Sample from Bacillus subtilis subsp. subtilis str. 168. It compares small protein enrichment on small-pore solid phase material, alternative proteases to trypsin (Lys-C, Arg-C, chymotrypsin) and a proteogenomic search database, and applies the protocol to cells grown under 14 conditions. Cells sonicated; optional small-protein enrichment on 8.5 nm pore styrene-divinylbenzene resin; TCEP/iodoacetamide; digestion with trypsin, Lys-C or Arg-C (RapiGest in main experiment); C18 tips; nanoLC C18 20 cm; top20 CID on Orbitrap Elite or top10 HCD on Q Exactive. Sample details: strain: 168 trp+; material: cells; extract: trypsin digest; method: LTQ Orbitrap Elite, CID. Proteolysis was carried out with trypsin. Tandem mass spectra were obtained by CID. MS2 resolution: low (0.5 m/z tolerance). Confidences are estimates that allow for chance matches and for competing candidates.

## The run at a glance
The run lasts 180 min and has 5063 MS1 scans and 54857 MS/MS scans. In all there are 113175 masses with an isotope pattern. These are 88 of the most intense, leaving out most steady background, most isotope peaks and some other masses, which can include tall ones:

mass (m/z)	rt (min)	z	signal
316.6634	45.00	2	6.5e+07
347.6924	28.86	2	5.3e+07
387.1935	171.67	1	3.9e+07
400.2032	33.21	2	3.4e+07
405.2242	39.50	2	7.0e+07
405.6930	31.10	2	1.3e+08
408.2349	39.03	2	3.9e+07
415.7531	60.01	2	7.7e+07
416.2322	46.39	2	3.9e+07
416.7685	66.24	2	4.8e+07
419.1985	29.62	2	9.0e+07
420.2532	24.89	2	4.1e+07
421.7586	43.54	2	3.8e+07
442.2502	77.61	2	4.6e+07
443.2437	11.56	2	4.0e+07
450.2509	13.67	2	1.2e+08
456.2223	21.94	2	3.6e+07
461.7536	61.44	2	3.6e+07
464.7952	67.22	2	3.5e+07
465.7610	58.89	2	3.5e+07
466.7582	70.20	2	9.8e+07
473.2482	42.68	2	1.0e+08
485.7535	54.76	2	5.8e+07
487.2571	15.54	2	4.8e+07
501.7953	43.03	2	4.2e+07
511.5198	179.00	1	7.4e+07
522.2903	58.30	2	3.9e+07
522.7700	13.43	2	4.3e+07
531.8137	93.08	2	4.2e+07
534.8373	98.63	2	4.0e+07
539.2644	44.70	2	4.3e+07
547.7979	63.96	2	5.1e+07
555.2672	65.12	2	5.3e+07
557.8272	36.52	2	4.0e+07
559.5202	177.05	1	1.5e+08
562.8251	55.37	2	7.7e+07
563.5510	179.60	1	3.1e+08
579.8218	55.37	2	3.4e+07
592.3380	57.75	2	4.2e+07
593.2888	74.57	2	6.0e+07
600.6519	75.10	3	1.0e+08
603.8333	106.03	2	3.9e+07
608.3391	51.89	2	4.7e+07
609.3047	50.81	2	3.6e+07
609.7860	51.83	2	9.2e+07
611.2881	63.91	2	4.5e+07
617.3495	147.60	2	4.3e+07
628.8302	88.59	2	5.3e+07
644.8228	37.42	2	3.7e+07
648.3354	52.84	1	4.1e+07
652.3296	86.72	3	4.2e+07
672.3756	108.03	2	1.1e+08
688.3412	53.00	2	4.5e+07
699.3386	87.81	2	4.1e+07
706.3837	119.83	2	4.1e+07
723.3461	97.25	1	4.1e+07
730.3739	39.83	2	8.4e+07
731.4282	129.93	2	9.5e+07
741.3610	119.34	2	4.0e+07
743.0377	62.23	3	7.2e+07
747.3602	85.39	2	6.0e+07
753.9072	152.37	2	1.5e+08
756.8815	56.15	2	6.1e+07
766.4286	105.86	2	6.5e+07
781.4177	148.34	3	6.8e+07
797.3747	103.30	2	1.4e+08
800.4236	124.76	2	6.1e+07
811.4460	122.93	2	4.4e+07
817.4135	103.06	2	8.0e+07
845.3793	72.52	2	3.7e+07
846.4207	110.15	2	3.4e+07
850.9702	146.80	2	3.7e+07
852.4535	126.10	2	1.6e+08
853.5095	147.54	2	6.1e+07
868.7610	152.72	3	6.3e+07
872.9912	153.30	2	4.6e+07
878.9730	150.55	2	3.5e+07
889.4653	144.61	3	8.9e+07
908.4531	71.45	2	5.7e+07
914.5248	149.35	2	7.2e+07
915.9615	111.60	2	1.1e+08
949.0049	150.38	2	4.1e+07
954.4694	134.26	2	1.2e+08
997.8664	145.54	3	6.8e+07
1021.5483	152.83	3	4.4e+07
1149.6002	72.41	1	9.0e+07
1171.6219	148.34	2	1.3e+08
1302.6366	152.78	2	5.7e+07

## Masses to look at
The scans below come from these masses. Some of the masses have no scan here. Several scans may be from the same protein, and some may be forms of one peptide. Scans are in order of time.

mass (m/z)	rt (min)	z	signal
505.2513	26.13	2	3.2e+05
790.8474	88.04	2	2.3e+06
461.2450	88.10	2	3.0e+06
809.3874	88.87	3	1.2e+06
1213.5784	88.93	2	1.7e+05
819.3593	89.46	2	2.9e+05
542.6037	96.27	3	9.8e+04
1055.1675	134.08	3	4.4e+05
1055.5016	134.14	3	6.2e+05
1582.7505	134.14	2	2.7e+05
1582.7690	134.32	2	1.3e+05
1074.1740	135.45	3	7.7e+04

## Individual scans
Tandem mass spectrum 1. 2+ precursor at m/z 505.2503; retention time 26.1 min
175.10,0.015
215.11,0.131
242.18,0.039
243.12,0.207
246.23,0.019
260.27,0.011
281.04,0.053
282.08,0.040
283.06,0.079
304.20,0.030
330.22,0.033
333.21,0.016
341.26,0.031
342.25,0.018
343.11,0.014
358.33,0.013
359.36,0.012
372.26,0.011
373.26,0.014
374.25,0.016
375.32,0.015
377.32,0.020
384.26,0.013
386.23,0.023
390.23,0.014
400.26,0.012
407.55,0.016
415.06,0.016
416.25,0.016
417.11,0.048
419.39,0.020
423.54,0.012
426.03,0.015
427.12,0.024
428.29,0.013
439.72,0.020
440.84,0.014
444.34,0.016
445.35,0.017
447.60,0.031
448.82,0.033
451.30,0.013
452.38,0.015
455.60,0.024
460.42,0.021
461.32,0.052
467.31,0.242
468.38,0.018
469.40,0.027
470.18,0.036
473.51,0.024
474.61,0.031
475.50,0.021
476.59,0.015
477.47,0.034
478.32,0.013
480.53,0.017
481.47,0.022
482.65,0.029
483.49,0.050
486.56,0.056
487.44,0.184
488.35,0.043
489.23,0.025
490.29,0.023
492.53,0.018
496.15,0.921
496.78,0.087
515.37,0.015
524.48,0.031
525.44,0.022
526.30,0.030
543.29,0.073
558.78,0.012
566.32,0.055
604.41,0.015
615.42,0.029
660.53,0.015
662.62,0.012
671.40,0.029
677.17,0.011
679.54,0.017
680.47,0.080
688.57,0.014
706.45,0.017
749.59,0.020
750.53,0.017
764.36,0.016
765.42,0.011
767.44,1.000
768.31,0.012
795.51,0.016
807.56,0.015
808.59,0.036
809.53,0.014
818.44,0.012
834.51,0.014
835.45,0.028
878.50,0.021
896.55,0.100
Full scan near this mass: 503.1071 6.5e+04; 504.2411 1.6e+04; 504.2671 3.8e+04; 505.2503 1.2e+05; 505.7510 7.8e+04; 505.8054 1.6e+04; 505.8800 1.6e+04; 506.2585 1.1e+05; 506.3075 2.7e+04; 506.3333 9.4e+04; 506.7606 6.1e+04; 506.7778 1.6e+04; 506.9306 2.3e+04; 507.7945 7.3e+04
Suggested sequence: IESNVYER - 99%
What each peak is: 215.11 -> a_2; 243.12 -> b_2; 304.20 -> y_2; 330.22 -> b_3; 467.31 -> y_3; 468.38 -> y_3 iso1; 496.15 -> parent-H2O^2+; 526.30 -> b_5-NH3; 543.29 -> b_5; 566.32 -> y_4; 680.47 -> y_5; 767.44 -> y_6; 768.31 -> y_6 iso1; 835.45 -> b_7; 878.50 -> y_7-H2O; 896.55 -> y_7

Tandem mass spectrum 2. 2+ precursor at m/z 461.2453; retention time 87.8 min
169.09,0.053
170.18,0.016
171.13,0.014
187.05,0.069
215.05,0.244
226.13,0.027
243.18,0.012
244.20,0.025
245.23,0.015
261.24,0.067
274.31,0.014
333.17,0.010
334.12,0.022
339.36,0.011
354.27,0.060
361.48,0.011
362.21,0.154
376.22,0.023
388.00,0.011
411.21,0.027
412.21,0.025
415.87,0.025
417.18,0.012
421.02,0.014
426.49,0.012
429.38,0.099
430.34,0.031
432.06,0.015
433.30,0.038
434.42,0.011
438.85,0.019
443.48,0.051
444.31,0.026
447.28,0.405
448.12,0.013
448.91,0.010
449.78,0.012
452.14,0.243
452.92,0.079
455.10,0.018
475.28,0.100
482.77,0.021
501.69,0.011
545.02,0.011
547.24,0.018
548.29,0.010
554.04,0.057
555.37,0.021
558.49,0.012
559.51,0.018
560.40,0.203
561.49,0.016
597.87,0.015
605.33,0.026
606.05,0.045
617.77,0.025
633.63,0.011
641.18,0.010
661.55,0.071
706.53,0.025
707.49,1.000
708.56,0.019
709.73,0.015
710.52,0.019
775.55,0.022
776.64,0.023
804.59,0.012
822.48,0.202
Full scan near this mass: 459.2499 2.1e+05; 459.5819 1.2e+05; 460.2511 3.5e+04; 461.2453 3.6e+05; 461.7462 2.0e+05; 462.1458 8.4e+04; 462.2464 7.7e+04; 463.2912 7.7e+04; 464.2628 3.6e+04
Suggested sequence: VDFLWNK - 99%
What each peak is: 215.05 -> b_2; 244.20 -> y_2-NH3; 261.24 -> y_2; 354.27 -> y_5^2+; 362.21 -> b_3; 429.38 -> y_3-H2O; 447.28 -> y_3; 448.12 -> y_3 iso1; 452.14 -> parent-H2O^2+; 475.28 -> b_4; 560.40 -> y_4; 561.49 -> y_4 iso1; 661.55 -> b_5; 707.49 -> y_5; 708.56 -> y_5 iso1; 775.55 -> b_6; 822.48 -> y_6

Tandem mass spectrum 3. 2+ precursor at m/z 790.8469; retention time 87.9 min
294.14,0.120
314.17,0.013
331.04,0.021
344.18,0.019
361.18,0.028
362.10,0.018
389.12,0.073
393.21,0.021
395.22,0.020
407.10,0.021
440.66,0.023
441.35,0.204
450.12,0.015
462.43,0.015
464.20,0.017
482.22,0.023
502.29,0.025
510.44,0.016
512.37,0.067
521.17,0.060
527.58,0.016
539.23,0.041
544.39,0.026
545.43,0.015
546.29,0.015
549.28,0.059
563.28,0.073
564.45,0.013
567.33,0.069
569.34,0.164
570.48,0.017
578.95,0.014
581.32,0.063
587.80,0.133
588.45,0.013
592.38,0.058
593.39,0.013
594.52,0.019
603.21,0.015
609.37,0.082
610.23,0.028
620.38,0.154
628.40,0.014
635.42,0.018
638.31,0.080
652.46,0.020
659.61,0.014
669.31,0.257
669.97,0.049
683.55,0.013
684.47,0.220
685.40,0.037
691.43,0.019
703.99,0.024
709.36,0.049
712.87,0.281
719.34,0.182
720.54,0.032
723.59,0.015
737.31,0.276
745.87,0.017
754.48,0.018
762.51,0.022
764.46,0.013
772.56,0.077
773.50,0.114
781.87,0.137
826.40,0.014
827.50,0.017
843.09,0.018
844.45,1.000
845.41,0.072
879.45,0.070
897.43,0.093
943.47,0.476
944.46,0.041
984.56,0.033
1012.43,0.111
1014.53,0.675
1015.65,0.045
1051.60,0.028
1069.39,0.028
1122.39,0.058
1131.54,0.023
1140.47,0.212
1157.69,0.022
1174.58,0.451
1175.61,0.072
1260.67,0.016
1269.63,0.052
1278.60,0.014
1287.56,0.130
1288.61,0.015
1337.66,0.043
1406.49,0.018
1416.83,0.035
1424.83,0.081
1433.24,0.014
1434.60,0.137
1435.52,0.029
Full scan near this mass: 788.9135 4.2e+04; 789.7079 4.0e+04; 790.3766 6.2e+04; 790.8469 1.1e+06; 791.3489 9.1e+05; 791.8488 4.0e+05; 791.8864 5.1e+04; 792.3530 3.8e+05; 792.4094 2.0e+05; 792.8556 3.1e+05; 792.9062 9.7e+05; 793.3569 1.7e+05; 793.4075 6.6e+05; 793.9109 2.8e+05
Suggested sequence: GVSYC[+57.0215]AVC[+57.0215]DGAFFK - 99%
What each peak is: 294.14 -> y_2; 407.10 -> b_4; 441.35 -> y_3; 512.37 -> y_4; 539.23 -> a_5; 549.28 -> b_5-H2O; 567.33 -> b_5; 569.34 -> y_5; 570.48 -> y_5 iso1; 587.80 -> y_10^2+; 620.38 -> b_6-H2O; 638.31 -> b_6; 669.31 -> y_11^2+; 684.47 -> y_6; 685.40 -> y_6 iso1; 709.36 -> a_7; 712.87 -> y_12^2+; 719.34 -> b_7-H2O; 737.31 -> b_7; 762.51 -> y_13^2+; 781.87 -> parent-H2O^2+; 844.45 -> y_7; 845.41 -> y_7 iso1; 879.45 -> b_8-H2O; 897.43 -> b_8; 943.47 -> y_8; 944.46 -> y_8 iso1; 1012.43 -> b_9; 1014.53 -> y_9; 1015.65 -> y_9 iso1; 1069.39 -> b_10; 1122.39 -> b_11-H2O; 1140.47 -> b_11; 1174.58 -> y_10; 1175.61 -> y_10 iso1; 1269.63 -> b_12-H2O; 1287.56 -> b_12; 1288.61 -> b_12 iso1; 1337.66 -> y_11; 1424.83 -> y_12; 1434.60 -> b_13; 1435.52 -> b_13 iso1

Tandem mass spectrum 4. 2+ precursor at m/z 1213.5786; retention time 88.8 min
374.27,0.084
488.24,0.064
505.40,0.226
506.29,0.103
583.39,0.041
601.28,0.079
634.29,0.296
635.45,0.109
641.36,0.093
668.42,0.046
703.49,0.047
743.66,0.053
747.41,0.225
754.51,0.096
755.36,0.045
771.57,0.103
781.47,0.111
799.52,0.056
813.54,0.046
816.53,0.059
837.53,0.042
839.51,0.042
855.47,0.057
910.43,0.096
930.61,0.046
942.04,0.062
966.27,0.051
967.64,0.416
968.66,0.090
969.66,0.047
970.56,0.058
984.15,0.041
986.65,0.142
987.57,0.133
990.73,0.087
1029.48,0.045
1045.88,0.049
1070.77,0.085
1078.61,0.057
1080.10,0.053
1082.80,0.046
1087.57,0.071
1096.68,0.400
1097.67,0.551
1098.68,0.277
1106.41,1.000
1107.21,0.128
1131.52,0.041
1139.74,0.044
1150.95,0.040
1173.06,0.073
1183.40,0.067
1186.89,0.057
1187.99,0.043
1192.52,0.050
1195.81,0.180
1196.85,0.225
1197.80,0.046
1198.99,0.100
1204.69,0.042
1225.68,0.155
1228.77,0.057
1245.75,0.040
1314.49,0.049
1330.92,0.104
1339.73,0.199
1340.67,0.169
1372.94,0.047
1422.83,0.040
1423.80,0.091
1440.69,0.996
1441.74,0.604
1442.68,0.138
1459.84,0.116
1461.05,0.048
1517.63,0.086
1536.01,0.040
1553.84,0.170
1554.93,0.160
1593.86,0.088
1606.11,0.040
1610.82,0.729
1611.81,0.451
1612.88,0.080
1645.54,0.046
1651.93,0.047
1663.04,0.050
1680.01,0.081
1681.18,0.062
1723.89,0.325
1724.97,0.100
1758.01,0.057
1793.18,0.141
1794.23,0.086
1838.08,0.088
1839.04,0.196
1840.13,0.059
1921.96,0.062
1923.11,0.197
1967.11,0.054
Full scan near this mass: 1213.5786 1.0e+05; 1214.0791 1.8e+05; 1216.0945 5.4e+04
Suggested sequence: SKPFENLGITNEEGYIETNDR - 99%
What each peak is: 488.24 -> y_4-NH3; 505.40 -> y_4; 506.29 -> y_4 iso1; 634.29 -> y_5; 635.45 -> y_5 iso1; 703.49 -> b_6; 747.41 -> y_6; 799.52 -> b_7-NH3; 816.53 -> b_7; 855.47 -> b_8-H2O; 910.43 -> y_7; 967.64 -> y_8; 984.15 -> y_17^2+; 986.65 -> b_9; 1070.77 -> b_10-NH3; 1078.61 -> y_9-H2O; 1087.57 -> b_10; 1096.68 -> y_9; 1106.41 -> y_19^2+; 1204.69 -> parent-H2O^2+; 1225.68 -> y_10; 1330.92 -> b_12; 1339.73 -> y_11; 1340.67 -> y_11 iso1; 1422.83 -> y_12-H2O; 1423.80 -> y_12-NH3; 1440.69 -> y_12; 1441.74 -> y_12 iso1; 1459.84 -> b_13; 1553.84 -> y_13; 1554.93 -> y_13 iso1; 1593.86 -> y_14-NH3; 1610.82 -> y_14; 1611.81 -> y_14 iso1; 1651.93 -> a_15; 1663.04 -> b_15-NH3; 1680.01 -> b_15; 1681.18 -> b_15 iso1; 1723.89 -> y_15; 1724.97 -> y_15 iso1; 1838.08 -> y_16; 1921.96 -> b_17; 1967.11 -> y_17

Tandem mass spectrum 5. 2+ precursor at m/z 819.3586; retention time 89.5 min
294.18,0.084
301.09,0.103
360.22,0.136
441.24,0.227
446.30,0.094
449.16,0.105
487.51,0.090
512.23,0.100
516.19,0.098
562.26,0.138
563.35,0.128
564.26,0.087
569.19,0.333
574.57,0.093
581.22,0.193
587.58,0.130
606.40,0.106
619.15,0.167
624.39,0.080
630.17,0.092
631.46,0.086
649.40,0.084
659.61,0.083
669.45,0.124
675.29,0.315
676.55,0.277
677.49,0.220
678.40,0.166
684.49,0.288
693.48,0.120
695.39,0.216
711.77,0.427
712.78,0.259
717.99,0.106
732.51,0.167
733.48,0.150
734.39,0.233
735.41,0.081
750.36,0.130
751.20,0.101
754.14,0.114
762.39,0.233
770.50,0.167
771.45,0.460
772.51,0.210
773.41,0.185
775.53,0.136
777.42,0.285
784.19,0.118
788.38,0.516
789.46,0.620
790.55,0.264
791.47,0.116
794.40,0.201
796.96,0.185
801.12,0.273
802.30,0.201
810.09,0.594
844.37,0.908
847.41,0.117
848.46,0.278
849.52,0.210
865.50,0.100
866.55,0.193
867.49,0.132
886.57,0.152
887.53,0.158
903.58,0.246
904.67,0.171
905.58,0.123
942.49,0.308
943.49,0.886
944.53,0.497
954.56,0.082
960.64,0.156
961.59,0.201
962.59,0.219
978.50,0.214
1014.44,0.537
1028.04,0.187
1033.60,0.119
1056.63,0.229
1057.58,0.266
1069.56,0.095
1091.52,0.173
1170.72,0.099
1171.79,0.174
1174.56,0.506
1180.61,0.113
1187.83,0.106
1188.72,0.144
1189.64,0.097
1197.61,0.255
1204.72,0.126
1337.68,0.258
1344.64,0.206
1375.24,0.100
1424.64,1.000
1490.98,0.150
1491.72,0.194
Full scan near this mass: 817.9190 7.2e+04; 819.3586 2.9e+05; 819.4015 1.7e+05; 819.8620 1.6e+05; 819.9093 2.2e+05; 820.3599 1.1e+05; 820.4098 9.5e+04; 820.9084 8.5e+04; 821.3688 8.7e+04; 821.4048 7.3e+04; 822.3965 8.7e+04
Compared with scan 3, this peptide measures about 57.02 Da heavier. Recurring here: scan 3's y_7, y_8, y_9, y_10, y_11, y_11^2+, y_12 and y_13^2+. Moved by the same mass: that scan's b_5 to 624.39, b_6 to 695.39, b_7 to 794.40, b_8 to 954.56, b_9 to 1069.56.
Suggested sequence: [+57.0215]-GVSYC[+57.0215]AVC[+57.0215]DGAFFK - 55%; else none of these - 45%
What each peak is: 294.18 -> y_2; 301.09 -> b_3; 441.24 -> y_3; 446.30 -> b_4-H2O; 512.23 -> y_4; 569.19 -> y_5; 606.40 -> b_5-H2O; 624.39 -> b_5; 669.45 -> y_11^2+; 684.49 -> y_6; 695.39 -> b_6; 762.39 -> y_13^2+; 794.40 -> b_7; 810.09 -> parent-H2O^2+; 844.37 -> y_7; 943.49 -> y_8; 944.53 -> y_8 iso1; 954.56 -> b_8; 1014.44 -> y_9; 1069.56 -> b_9; 1174.56 -> y_10; 1197.61 -> b_11; 1337.68 -> y_11; 1344.64 -> b_12; 1424.64 -> y_12; 1491.72 -> b_13

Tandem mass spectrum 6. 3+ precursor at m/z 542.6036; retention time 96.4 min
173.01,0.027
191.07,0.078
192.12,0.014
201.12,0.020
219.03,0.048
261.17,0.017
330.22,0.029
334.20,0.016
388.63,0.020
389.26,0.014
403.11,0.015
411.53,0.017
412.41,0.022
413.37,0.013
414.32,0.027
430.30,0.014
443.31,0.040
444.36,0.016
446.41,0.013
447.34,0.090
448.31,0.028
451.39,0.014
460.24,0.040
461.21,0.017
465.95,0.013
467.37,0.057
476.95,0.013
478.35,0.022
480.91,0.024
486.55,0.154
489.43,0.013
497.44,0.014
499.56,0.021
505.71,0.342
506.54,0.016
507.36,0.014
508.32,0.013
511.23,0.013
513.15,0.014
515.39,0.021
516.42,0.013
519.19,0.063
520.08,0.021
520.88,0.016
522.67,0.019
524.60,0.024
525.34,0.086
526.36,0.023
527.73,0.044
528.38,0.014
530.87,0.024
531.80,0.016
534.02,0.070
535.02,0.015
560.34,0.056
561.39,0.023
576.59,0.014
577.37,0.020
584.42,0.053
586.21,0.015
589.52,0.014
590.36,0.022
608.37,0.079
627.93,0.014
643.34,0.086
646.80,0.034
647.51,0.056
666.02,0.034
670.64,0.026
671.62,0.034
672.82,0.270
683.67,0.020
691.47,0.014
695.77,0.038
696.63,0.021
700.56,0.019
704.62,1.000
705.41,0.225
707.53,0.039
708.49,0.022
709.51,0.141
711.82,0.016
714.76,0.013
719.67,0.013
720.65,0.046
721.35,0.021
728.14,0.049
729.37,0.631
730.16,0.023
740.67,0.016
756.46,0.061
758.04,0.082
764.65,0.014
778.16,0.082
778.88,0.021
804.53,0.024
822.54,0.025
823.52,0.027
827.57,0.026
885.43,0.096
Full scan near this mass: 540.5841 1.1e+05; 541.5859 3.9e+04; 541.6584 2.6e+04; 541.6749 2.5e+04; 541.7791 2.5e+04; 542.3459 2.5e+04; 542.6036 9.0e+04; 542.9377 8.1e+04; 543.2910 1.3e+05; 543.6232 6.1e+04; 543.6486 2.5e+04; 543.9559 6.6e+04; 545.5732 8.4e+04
Against scan 2, this peptide measures about 704.31 Da heavier. Recurring here: that scan's y_3, y_5 and y_6.
Suggested sequence: AFDNEKVDFLWNK - 99%
What each peak is: 201.12 -> b_2-H2O; 219.03 -> b_2; 447.34 -> y_3; 577.37 -> b_5; 704.62 -> y_11^2+; 707.53 -> y_5; 708.49 -> y_5 iso1; 778.16 -> y_12^2+; 822.54 -> y_6

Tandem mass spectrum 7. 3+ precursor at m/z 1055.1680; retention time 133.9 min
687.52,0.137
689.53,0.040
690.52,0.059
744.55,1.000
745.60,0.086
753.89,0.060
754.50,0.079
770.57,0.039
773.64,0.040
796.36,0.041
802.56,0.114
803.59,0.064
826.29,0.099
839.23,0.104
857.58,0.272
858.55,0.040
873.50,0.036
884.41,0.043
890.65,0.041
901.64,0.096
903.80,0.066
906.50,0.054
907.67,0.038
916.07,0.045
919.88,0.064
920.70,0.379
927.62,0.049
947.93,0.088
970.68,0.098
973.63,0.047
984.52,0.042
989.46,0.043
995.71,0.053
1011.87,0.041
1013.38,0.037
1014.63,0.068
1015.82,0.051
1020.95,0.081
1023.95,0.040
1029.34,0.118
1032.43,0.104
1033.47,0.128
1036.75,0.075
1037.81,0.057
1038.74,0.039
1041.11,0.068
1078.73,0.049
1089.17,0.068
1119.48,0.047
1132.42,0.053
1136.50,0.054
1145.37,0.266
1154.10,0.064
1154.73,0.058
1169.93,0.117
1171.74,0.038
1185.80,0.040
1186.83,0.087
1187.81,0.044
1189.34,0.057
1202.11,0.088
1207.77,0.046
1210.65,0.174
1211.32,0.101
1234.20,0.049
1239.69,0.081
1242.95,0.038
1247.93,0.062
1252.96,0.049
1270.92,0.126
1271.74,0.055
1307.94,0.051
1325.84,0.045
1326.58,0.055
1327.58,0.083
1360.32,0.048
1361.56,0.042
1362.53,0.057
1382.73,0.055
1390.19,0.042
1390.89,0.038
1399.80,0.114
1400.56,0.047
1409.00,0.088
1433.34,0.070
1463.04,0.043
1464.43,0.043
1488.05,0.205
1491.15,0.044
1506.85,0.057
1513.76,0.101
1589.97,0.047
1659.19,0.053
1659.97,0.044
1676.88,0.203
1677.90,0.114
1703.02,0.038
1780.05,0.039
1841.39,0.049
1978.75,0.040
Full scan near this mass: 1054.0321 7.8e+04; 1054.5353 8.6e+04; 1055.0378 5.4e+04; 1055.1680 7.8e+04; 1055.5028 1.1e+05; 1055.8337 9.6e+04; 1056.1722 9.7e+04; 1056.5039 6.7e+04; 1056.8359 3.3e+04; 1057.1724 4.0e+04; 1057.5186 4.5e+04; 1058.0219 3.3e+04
Suggested sequence: GIPGGQMANTEDVENYPGFESILGPELSNK - 90%
What each peak is: 687.52 -> y_6; 744.55 -> y_7; 745.60 -> y_7 iso1; 826.29 -> y_15^2+; 839.23 -> b_16^2+; 857.58 -> y_8; 858.55 -> y_8 iso1; 916.07 -> b_18^2+; 927.62 -> b_10; 947.93 -> y_17^2+; 970.68 -> y_9; 1145.37 -> b_22-H2O^2+; 1169.93 -> y_21^2+; 1171.74 -> b_12; 1186.83 -> y_11; 1187.81 -> y_11 iso1; 1210.65 -> b_23^2+; 1327.58 -> y_24^2+; 1390.89 -> y_13; 1399.80 -> b_14; 1409.00 -> b_27^2+; 1488.05 -> y_14; 1513.76 -> b_15; 1676.88 -> b_16; 1677.90 -> b_16 iso1

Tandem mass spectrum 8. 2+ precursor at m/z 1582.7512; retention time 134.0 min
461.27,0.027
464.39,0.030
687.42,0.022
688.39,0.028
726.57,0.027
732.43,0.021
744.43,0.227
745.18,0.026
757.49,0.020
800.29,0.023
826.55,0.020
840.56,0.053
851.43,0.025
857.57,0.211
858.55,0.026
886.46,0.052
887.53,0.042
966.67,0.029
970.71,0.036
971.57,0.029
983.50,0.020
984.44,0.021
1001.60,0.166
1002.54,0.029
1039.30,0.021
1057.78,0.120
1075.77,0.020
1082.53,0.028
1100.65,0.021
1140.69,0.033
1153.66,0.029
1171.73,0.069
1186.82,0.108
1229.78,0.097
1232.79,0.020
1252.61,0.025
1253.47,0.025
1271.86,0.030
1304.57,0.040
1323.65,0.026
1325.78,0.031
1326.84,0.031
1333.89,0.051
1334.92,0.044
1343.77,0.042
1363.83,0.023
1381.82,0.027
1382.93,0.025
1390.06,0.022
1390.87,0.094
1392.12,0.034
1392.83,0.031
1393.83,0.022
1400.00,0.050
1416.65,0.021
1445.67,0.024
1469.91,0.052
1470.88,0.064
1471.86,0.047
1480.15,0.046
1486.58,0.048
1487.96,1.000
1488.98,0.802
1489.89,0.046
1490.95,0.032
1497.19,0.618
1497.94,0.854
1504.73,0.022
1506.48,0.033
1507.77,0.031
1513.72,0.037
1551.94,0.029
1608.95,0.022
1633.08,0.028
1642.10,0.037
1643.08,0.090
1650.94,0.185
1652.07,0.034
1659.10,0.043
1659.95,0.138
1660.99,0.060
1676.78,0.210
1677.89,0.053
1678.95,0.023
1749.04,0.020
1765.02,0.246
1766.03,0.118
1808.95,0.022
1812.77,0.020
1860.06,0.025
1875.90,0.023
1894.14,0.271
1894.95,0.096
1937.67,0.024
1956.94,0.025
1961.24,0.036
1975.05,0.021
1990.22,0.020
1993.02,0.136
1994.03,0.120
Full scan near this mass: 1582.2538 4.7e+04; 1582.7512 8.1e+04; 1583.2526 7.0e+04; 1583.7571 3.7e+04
Suggested sequence: GIPGGQMANTEDVENYPGFESILGPELSNK selected as M+1 - 99%
What each peak is: 461.27 -> y_4; 687.42 -> y_6; 726.57 -> y_7-H2O; 744.43 -> y_7; 826.55 -> b_9; 840.56 -> y_8-NH3; 857.57 -> y_8; 858.55 -> y_8 iso1; 970.71 -> y_9; 1057.78 -> y_10; 1153.66 -> b_12-H2O; 1171.73 -> b_12; 1186.82 -> y_11; 1252.61 -> b_13-H2O; 1333.89 -> y_12; 1334.92 -> y_12 iso1; 1381.82 -> b_14-H2O; 1382.93 -> b_14-H2O iso1; 1390.87 -> y_13; 1469.91 -> y_14-H2O; 1470.88 -> y_14-NH3; 1471.86 -> y_14-NH3 iso1; 1487.96 -> y_14; 1488.98 -> y_14 iso1; 1497.19 -> y_28^2+; 1513.72 -> b_15; 1633.08 -> y_15-H2O; 1650.94 -> y_15; 1652.07 -> y_15 iso1; 1659.95 -> b_16-NH3; 1660.99 -> b_16-NH3 iso1; 1676.78 -> b_16; 1677.89 -> b_16 iso1; 1765.02 -> y_16; 1766.03 -> y_16 iso1; 1812.77 -> b_18-H2O; 1894.14 -> y_17; 1894.95 -> y_17 iso1; 1975.05 -> y_18-H2O; 1993.02 -> y_18; 1994.03 -> y_18 iso1

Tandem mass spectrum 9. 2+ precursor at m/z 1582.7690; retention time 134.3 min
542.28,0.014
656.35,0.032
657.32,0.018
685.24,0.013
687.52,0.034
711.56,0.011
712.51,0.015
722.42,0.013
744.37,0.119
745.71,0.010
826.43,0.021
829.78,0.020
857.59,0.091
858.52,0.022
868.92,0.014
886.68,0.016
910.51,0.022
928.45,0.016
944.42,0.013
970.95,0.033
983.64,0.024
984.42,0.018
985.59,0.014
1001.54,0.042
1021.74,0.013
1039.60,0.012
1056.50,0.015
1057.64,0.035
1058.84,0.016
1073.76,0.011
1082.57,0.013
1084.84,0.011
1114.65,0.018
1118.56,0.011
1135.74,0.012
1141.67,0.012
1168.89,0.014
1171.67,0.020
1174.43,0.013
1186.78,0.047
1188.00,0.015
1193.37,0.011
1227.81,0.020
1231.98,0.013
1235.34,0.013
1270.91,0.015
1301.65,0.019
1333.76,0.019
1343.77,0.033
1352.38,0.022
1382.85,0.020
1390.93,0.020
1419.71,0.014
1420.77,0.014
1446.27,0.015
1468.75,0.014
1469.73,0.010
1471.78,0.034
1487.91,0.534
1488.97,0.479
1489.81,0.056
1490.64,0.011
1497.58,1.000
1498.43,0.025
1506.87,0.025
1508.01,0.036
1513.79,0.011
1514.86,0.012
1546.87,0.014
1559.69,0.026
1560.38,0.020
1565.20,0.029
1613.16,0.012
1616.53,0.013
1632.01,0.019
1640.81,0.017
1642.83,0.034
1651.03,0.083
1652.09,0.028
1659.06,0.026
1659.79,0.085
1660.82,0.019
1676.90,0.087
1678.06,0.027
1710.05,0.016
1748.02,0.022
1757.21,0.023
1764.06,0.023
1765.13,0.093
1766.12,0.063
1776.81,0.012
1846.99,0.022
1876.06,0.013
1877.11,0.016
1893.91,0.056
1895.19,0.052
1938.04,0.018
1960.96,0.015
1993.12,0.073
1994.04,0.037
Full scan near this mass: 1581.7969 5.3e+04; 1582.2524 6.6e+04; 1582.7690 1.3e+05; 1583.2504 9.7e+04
Suggested sequence: GIPGGQMANTEDVENYPGFESILGPELSNK selected as M+1 - 90%
What each peak is: 687.52 -> y_6; 744.37 -> y_7; 826.43 -> b_9; 857.59 -> y_8; 858.52 -> y_8 iso1; 910.51 -> b_10-NH3; 1057.64 -> y_10; 1058.84 -> y_10 iso1; 1186.78 -> y_11; 1487.91 -> y_14; 1488.97 -> y_14 iso1; 1497.58 -> y_28^2+; 1651.03 -> y_15; 1652.09 -> y_15 iso1; 1659.79 -> b_16-NH3; 1660.82 -> b_16-NH3 iso1; 1676.90 -> b_16; 1678.06 -> b_16 iso1; 1748.02 -> y_16-NH3; 1765.13 -> y_16; 1766.12 -> y_16 iso1; 1893.91 -> y_17; 1993.12 -> y_18; 1994.04 -> y_18 iso1

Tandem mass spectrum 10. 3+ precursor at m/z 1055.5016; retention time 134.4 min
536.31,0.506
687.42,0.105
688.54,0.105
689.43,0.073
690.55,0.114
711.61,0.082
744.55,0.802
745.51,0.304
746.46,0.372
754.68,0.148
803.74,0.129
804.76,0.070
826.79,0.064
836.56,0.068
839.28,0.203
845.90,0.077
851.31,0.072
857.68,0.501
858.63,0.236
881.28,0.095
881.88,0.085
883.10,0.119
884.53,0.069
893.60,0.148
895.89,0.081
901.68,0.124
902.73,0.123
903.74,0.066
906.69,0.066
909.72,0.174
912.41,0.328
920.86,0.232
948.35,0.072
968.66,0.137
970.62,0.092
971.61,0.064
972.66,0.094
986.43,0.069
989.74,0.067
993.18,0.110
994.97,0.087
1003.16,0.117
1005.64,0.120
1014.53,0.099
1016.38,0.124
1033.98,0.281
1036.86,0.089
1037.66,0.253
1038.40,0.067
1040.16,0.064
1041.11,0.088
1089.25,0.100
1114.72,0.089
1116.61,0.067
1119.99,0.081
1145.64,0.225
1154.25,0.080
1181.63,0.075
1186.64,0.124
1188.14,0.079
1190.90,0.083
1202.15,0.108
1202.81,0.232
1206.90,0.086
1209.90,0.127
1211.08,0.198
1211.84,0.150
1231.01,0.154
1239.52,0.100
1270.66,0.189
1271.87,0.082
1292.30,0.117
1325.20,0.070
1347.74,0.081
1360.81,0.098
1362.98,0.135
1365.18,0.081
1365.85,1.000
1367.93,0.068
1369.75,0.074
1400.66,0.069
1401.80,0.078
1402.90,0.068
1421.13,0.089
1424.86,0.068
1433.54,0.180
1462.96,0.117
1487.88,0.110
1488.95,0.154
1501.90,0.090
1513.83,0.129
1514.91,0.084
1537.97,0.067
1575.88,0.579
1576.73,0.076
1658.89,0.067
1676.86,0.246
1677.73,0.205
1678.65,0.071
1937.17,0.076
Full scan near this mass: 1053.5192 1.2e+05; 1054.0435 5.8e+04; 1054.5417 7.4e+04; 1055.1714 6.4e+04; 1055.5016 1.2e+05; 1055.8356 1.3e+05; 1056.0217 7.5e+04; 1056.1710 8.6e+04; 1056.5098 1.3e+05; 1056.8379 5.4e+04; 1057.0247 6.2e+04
Suggested sequence: GIPGGQMANTEDVEN[+0.9840]YPGFESILGPELSNK - 45%; else GIPGGQMANTEDVENYPGFESILGPELSNK selected as M+1 - 25%; else GIPGGQMAN[+0.9840]TEDVENYPGFESILGPELSNK - 5%; else none of these - 25%
What each peak is for the first candidate: 687.42 -> y_6; 744.55 -> y_7; 745.51 -> y_7 iso1; 857.68 -> y_8; 858.63 -> y_8 iso1; 948.35 -> y_17^2+; 970.62 -> y_9; 971.61 -> y_9 iso1; 1089.25 -> b_21-H2O^2+; 1119.99 -> y_20^2+; 1145.64 -> b_22-H2O^2+; 1186.64 -> y_11; 1202.15 -> b_23-H2O^2+; 1211.08 -> b_23^2+; 1239.52 -> b_24^2+; 1270.66 -> b_13; 1421.13 -> y_26^2+; 1487.88 -> y_14; 1488.95 -> y_28-H2O^2+

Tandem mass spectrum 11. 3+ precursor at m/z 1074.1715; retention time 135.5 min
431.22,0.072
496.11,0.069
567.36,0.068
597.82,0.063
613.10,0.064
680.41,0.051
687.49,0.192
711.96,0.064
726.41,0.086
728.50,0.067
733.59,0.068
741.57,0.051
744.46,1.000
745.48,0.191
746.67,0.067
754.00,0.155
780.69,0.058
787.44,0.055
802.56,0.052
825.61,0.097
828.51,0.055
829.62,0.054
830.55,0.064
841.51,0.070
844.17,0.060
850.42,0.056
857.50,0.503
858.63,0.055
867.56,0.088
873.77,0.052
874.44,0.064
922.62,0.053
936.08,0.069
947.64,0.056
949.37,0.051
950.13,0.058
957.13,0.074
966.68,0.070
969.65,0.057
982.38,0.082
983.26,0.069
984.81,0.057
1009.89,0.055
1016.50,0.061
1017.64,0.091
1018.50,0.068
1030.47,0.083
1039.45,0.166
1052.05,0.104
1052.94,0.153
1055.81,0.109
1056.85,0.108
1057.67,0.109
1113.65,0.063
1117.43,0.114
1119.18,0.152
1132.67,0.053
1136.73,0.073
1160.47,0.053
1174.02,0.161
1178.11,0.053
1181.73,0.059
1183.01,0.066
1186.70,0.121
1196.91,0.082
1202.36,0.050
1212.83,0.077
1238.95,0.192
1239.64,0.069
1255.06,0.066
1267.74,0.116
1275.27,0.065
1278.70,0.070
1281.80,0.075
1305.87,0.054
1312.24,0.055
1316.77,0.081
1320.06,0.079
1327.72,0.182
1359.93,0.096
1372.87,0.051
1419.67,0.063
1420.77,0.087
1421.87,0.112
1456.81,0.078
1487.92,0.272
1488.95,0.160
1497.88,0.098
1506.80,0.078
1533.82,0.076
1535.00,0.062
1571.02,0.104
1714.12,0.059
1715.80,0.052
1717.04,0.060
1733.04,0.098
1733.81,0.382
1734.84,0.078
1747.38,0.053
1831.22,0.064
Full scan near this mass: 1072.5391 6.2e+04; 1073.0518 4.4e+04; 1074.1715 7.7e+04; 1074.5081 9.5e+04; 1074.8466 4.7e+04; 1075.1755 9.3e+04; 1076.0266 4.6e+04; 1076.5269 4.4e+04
Suggested sequence: [+57.0215]-GIPGGQMANTEDVENYPGFESILGPELSNK - 35%; else none of these - 65%
What each peak is: 567.36 -> b_6; 680.41 -> b_7-H2O; 687.49 -> y_6; 726.41 -> y_7-H2O; 744.46 -> y_7; 745.48 -> y_7 iso1; 857.50 -> y_8; 858.63 -> y_8 iso1; 867.56 -> b_16^2+; 947.64 -> y_17^2+; 1057.67 -> y_10; 1113.65 -> b_11; 1119.18 -> y_20^2+; 1186.70 -> y_11; 1238.95 -> b_23^2+; 1267.74 -> b_24^2+; 1327.72 -> b_13 or y_24^2+; 1372.87 -> y_13-H2O; 1456.81 -> b_14; 1487.92 -> y_14; 1488.95 -> y_14 iso1; 1715.80 -> b_16-H2O; 1733.81 -> b_16; 1734.84 -> b_16 iso1

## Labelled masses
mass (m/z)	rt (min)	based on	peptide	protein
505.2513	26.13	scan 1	IESNVYER	nrgB
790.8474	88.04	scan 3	GVSYC[+57.0215]AVC[+57.0215]DGAFFK	trxB
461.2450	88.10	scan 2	VDFLWNK	trxB
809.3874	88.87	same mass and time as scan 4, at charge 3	SKPFENLGITNEEGYIETNDR	trxB
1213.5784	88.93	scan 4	SKPFENLGITNEEGYIETNDR	trxB
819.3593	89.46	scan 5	[+57.0215]-GVSYC[+57.0215]AVC[+57.0215]DGAFFK (uncertain)	trxB, if the peptide is right
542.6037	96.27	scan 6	AFDNEKVDFLWNK	trxB
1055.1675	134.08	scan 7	GIPGGQMANTEDVENYPGFESILGPELSNK	trxB
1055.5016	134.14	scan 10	GIPGGQMANTEDVEN[+0.9840]YPGFESILGPELSNK (only a guess)	trxB, if the peptide is right
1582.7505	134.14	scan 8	GIPGGQMANTEDVENYPGFESILGPELSNK selected as M+1	trxB
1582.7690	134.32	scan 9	GIPGGQMANTEDVENYPGFESILGPELSNK selected as M+1	trxB
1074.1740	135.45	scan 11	[+57.0215]-GIPGGQMANTEDVENYPGFESILGPELSNK (only a guess)	trxB, if the peptide is right

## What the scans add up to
- Scans 2, 3, 4, 6, 7, 8 and 9: 5 peptides of Thioredoxin reductase (trxB, P80880). These scans cover residues 38-67, 131-144, 190-202 and 245-265 of its 316 residues. Scans 5, 10 and 11 may belong here too.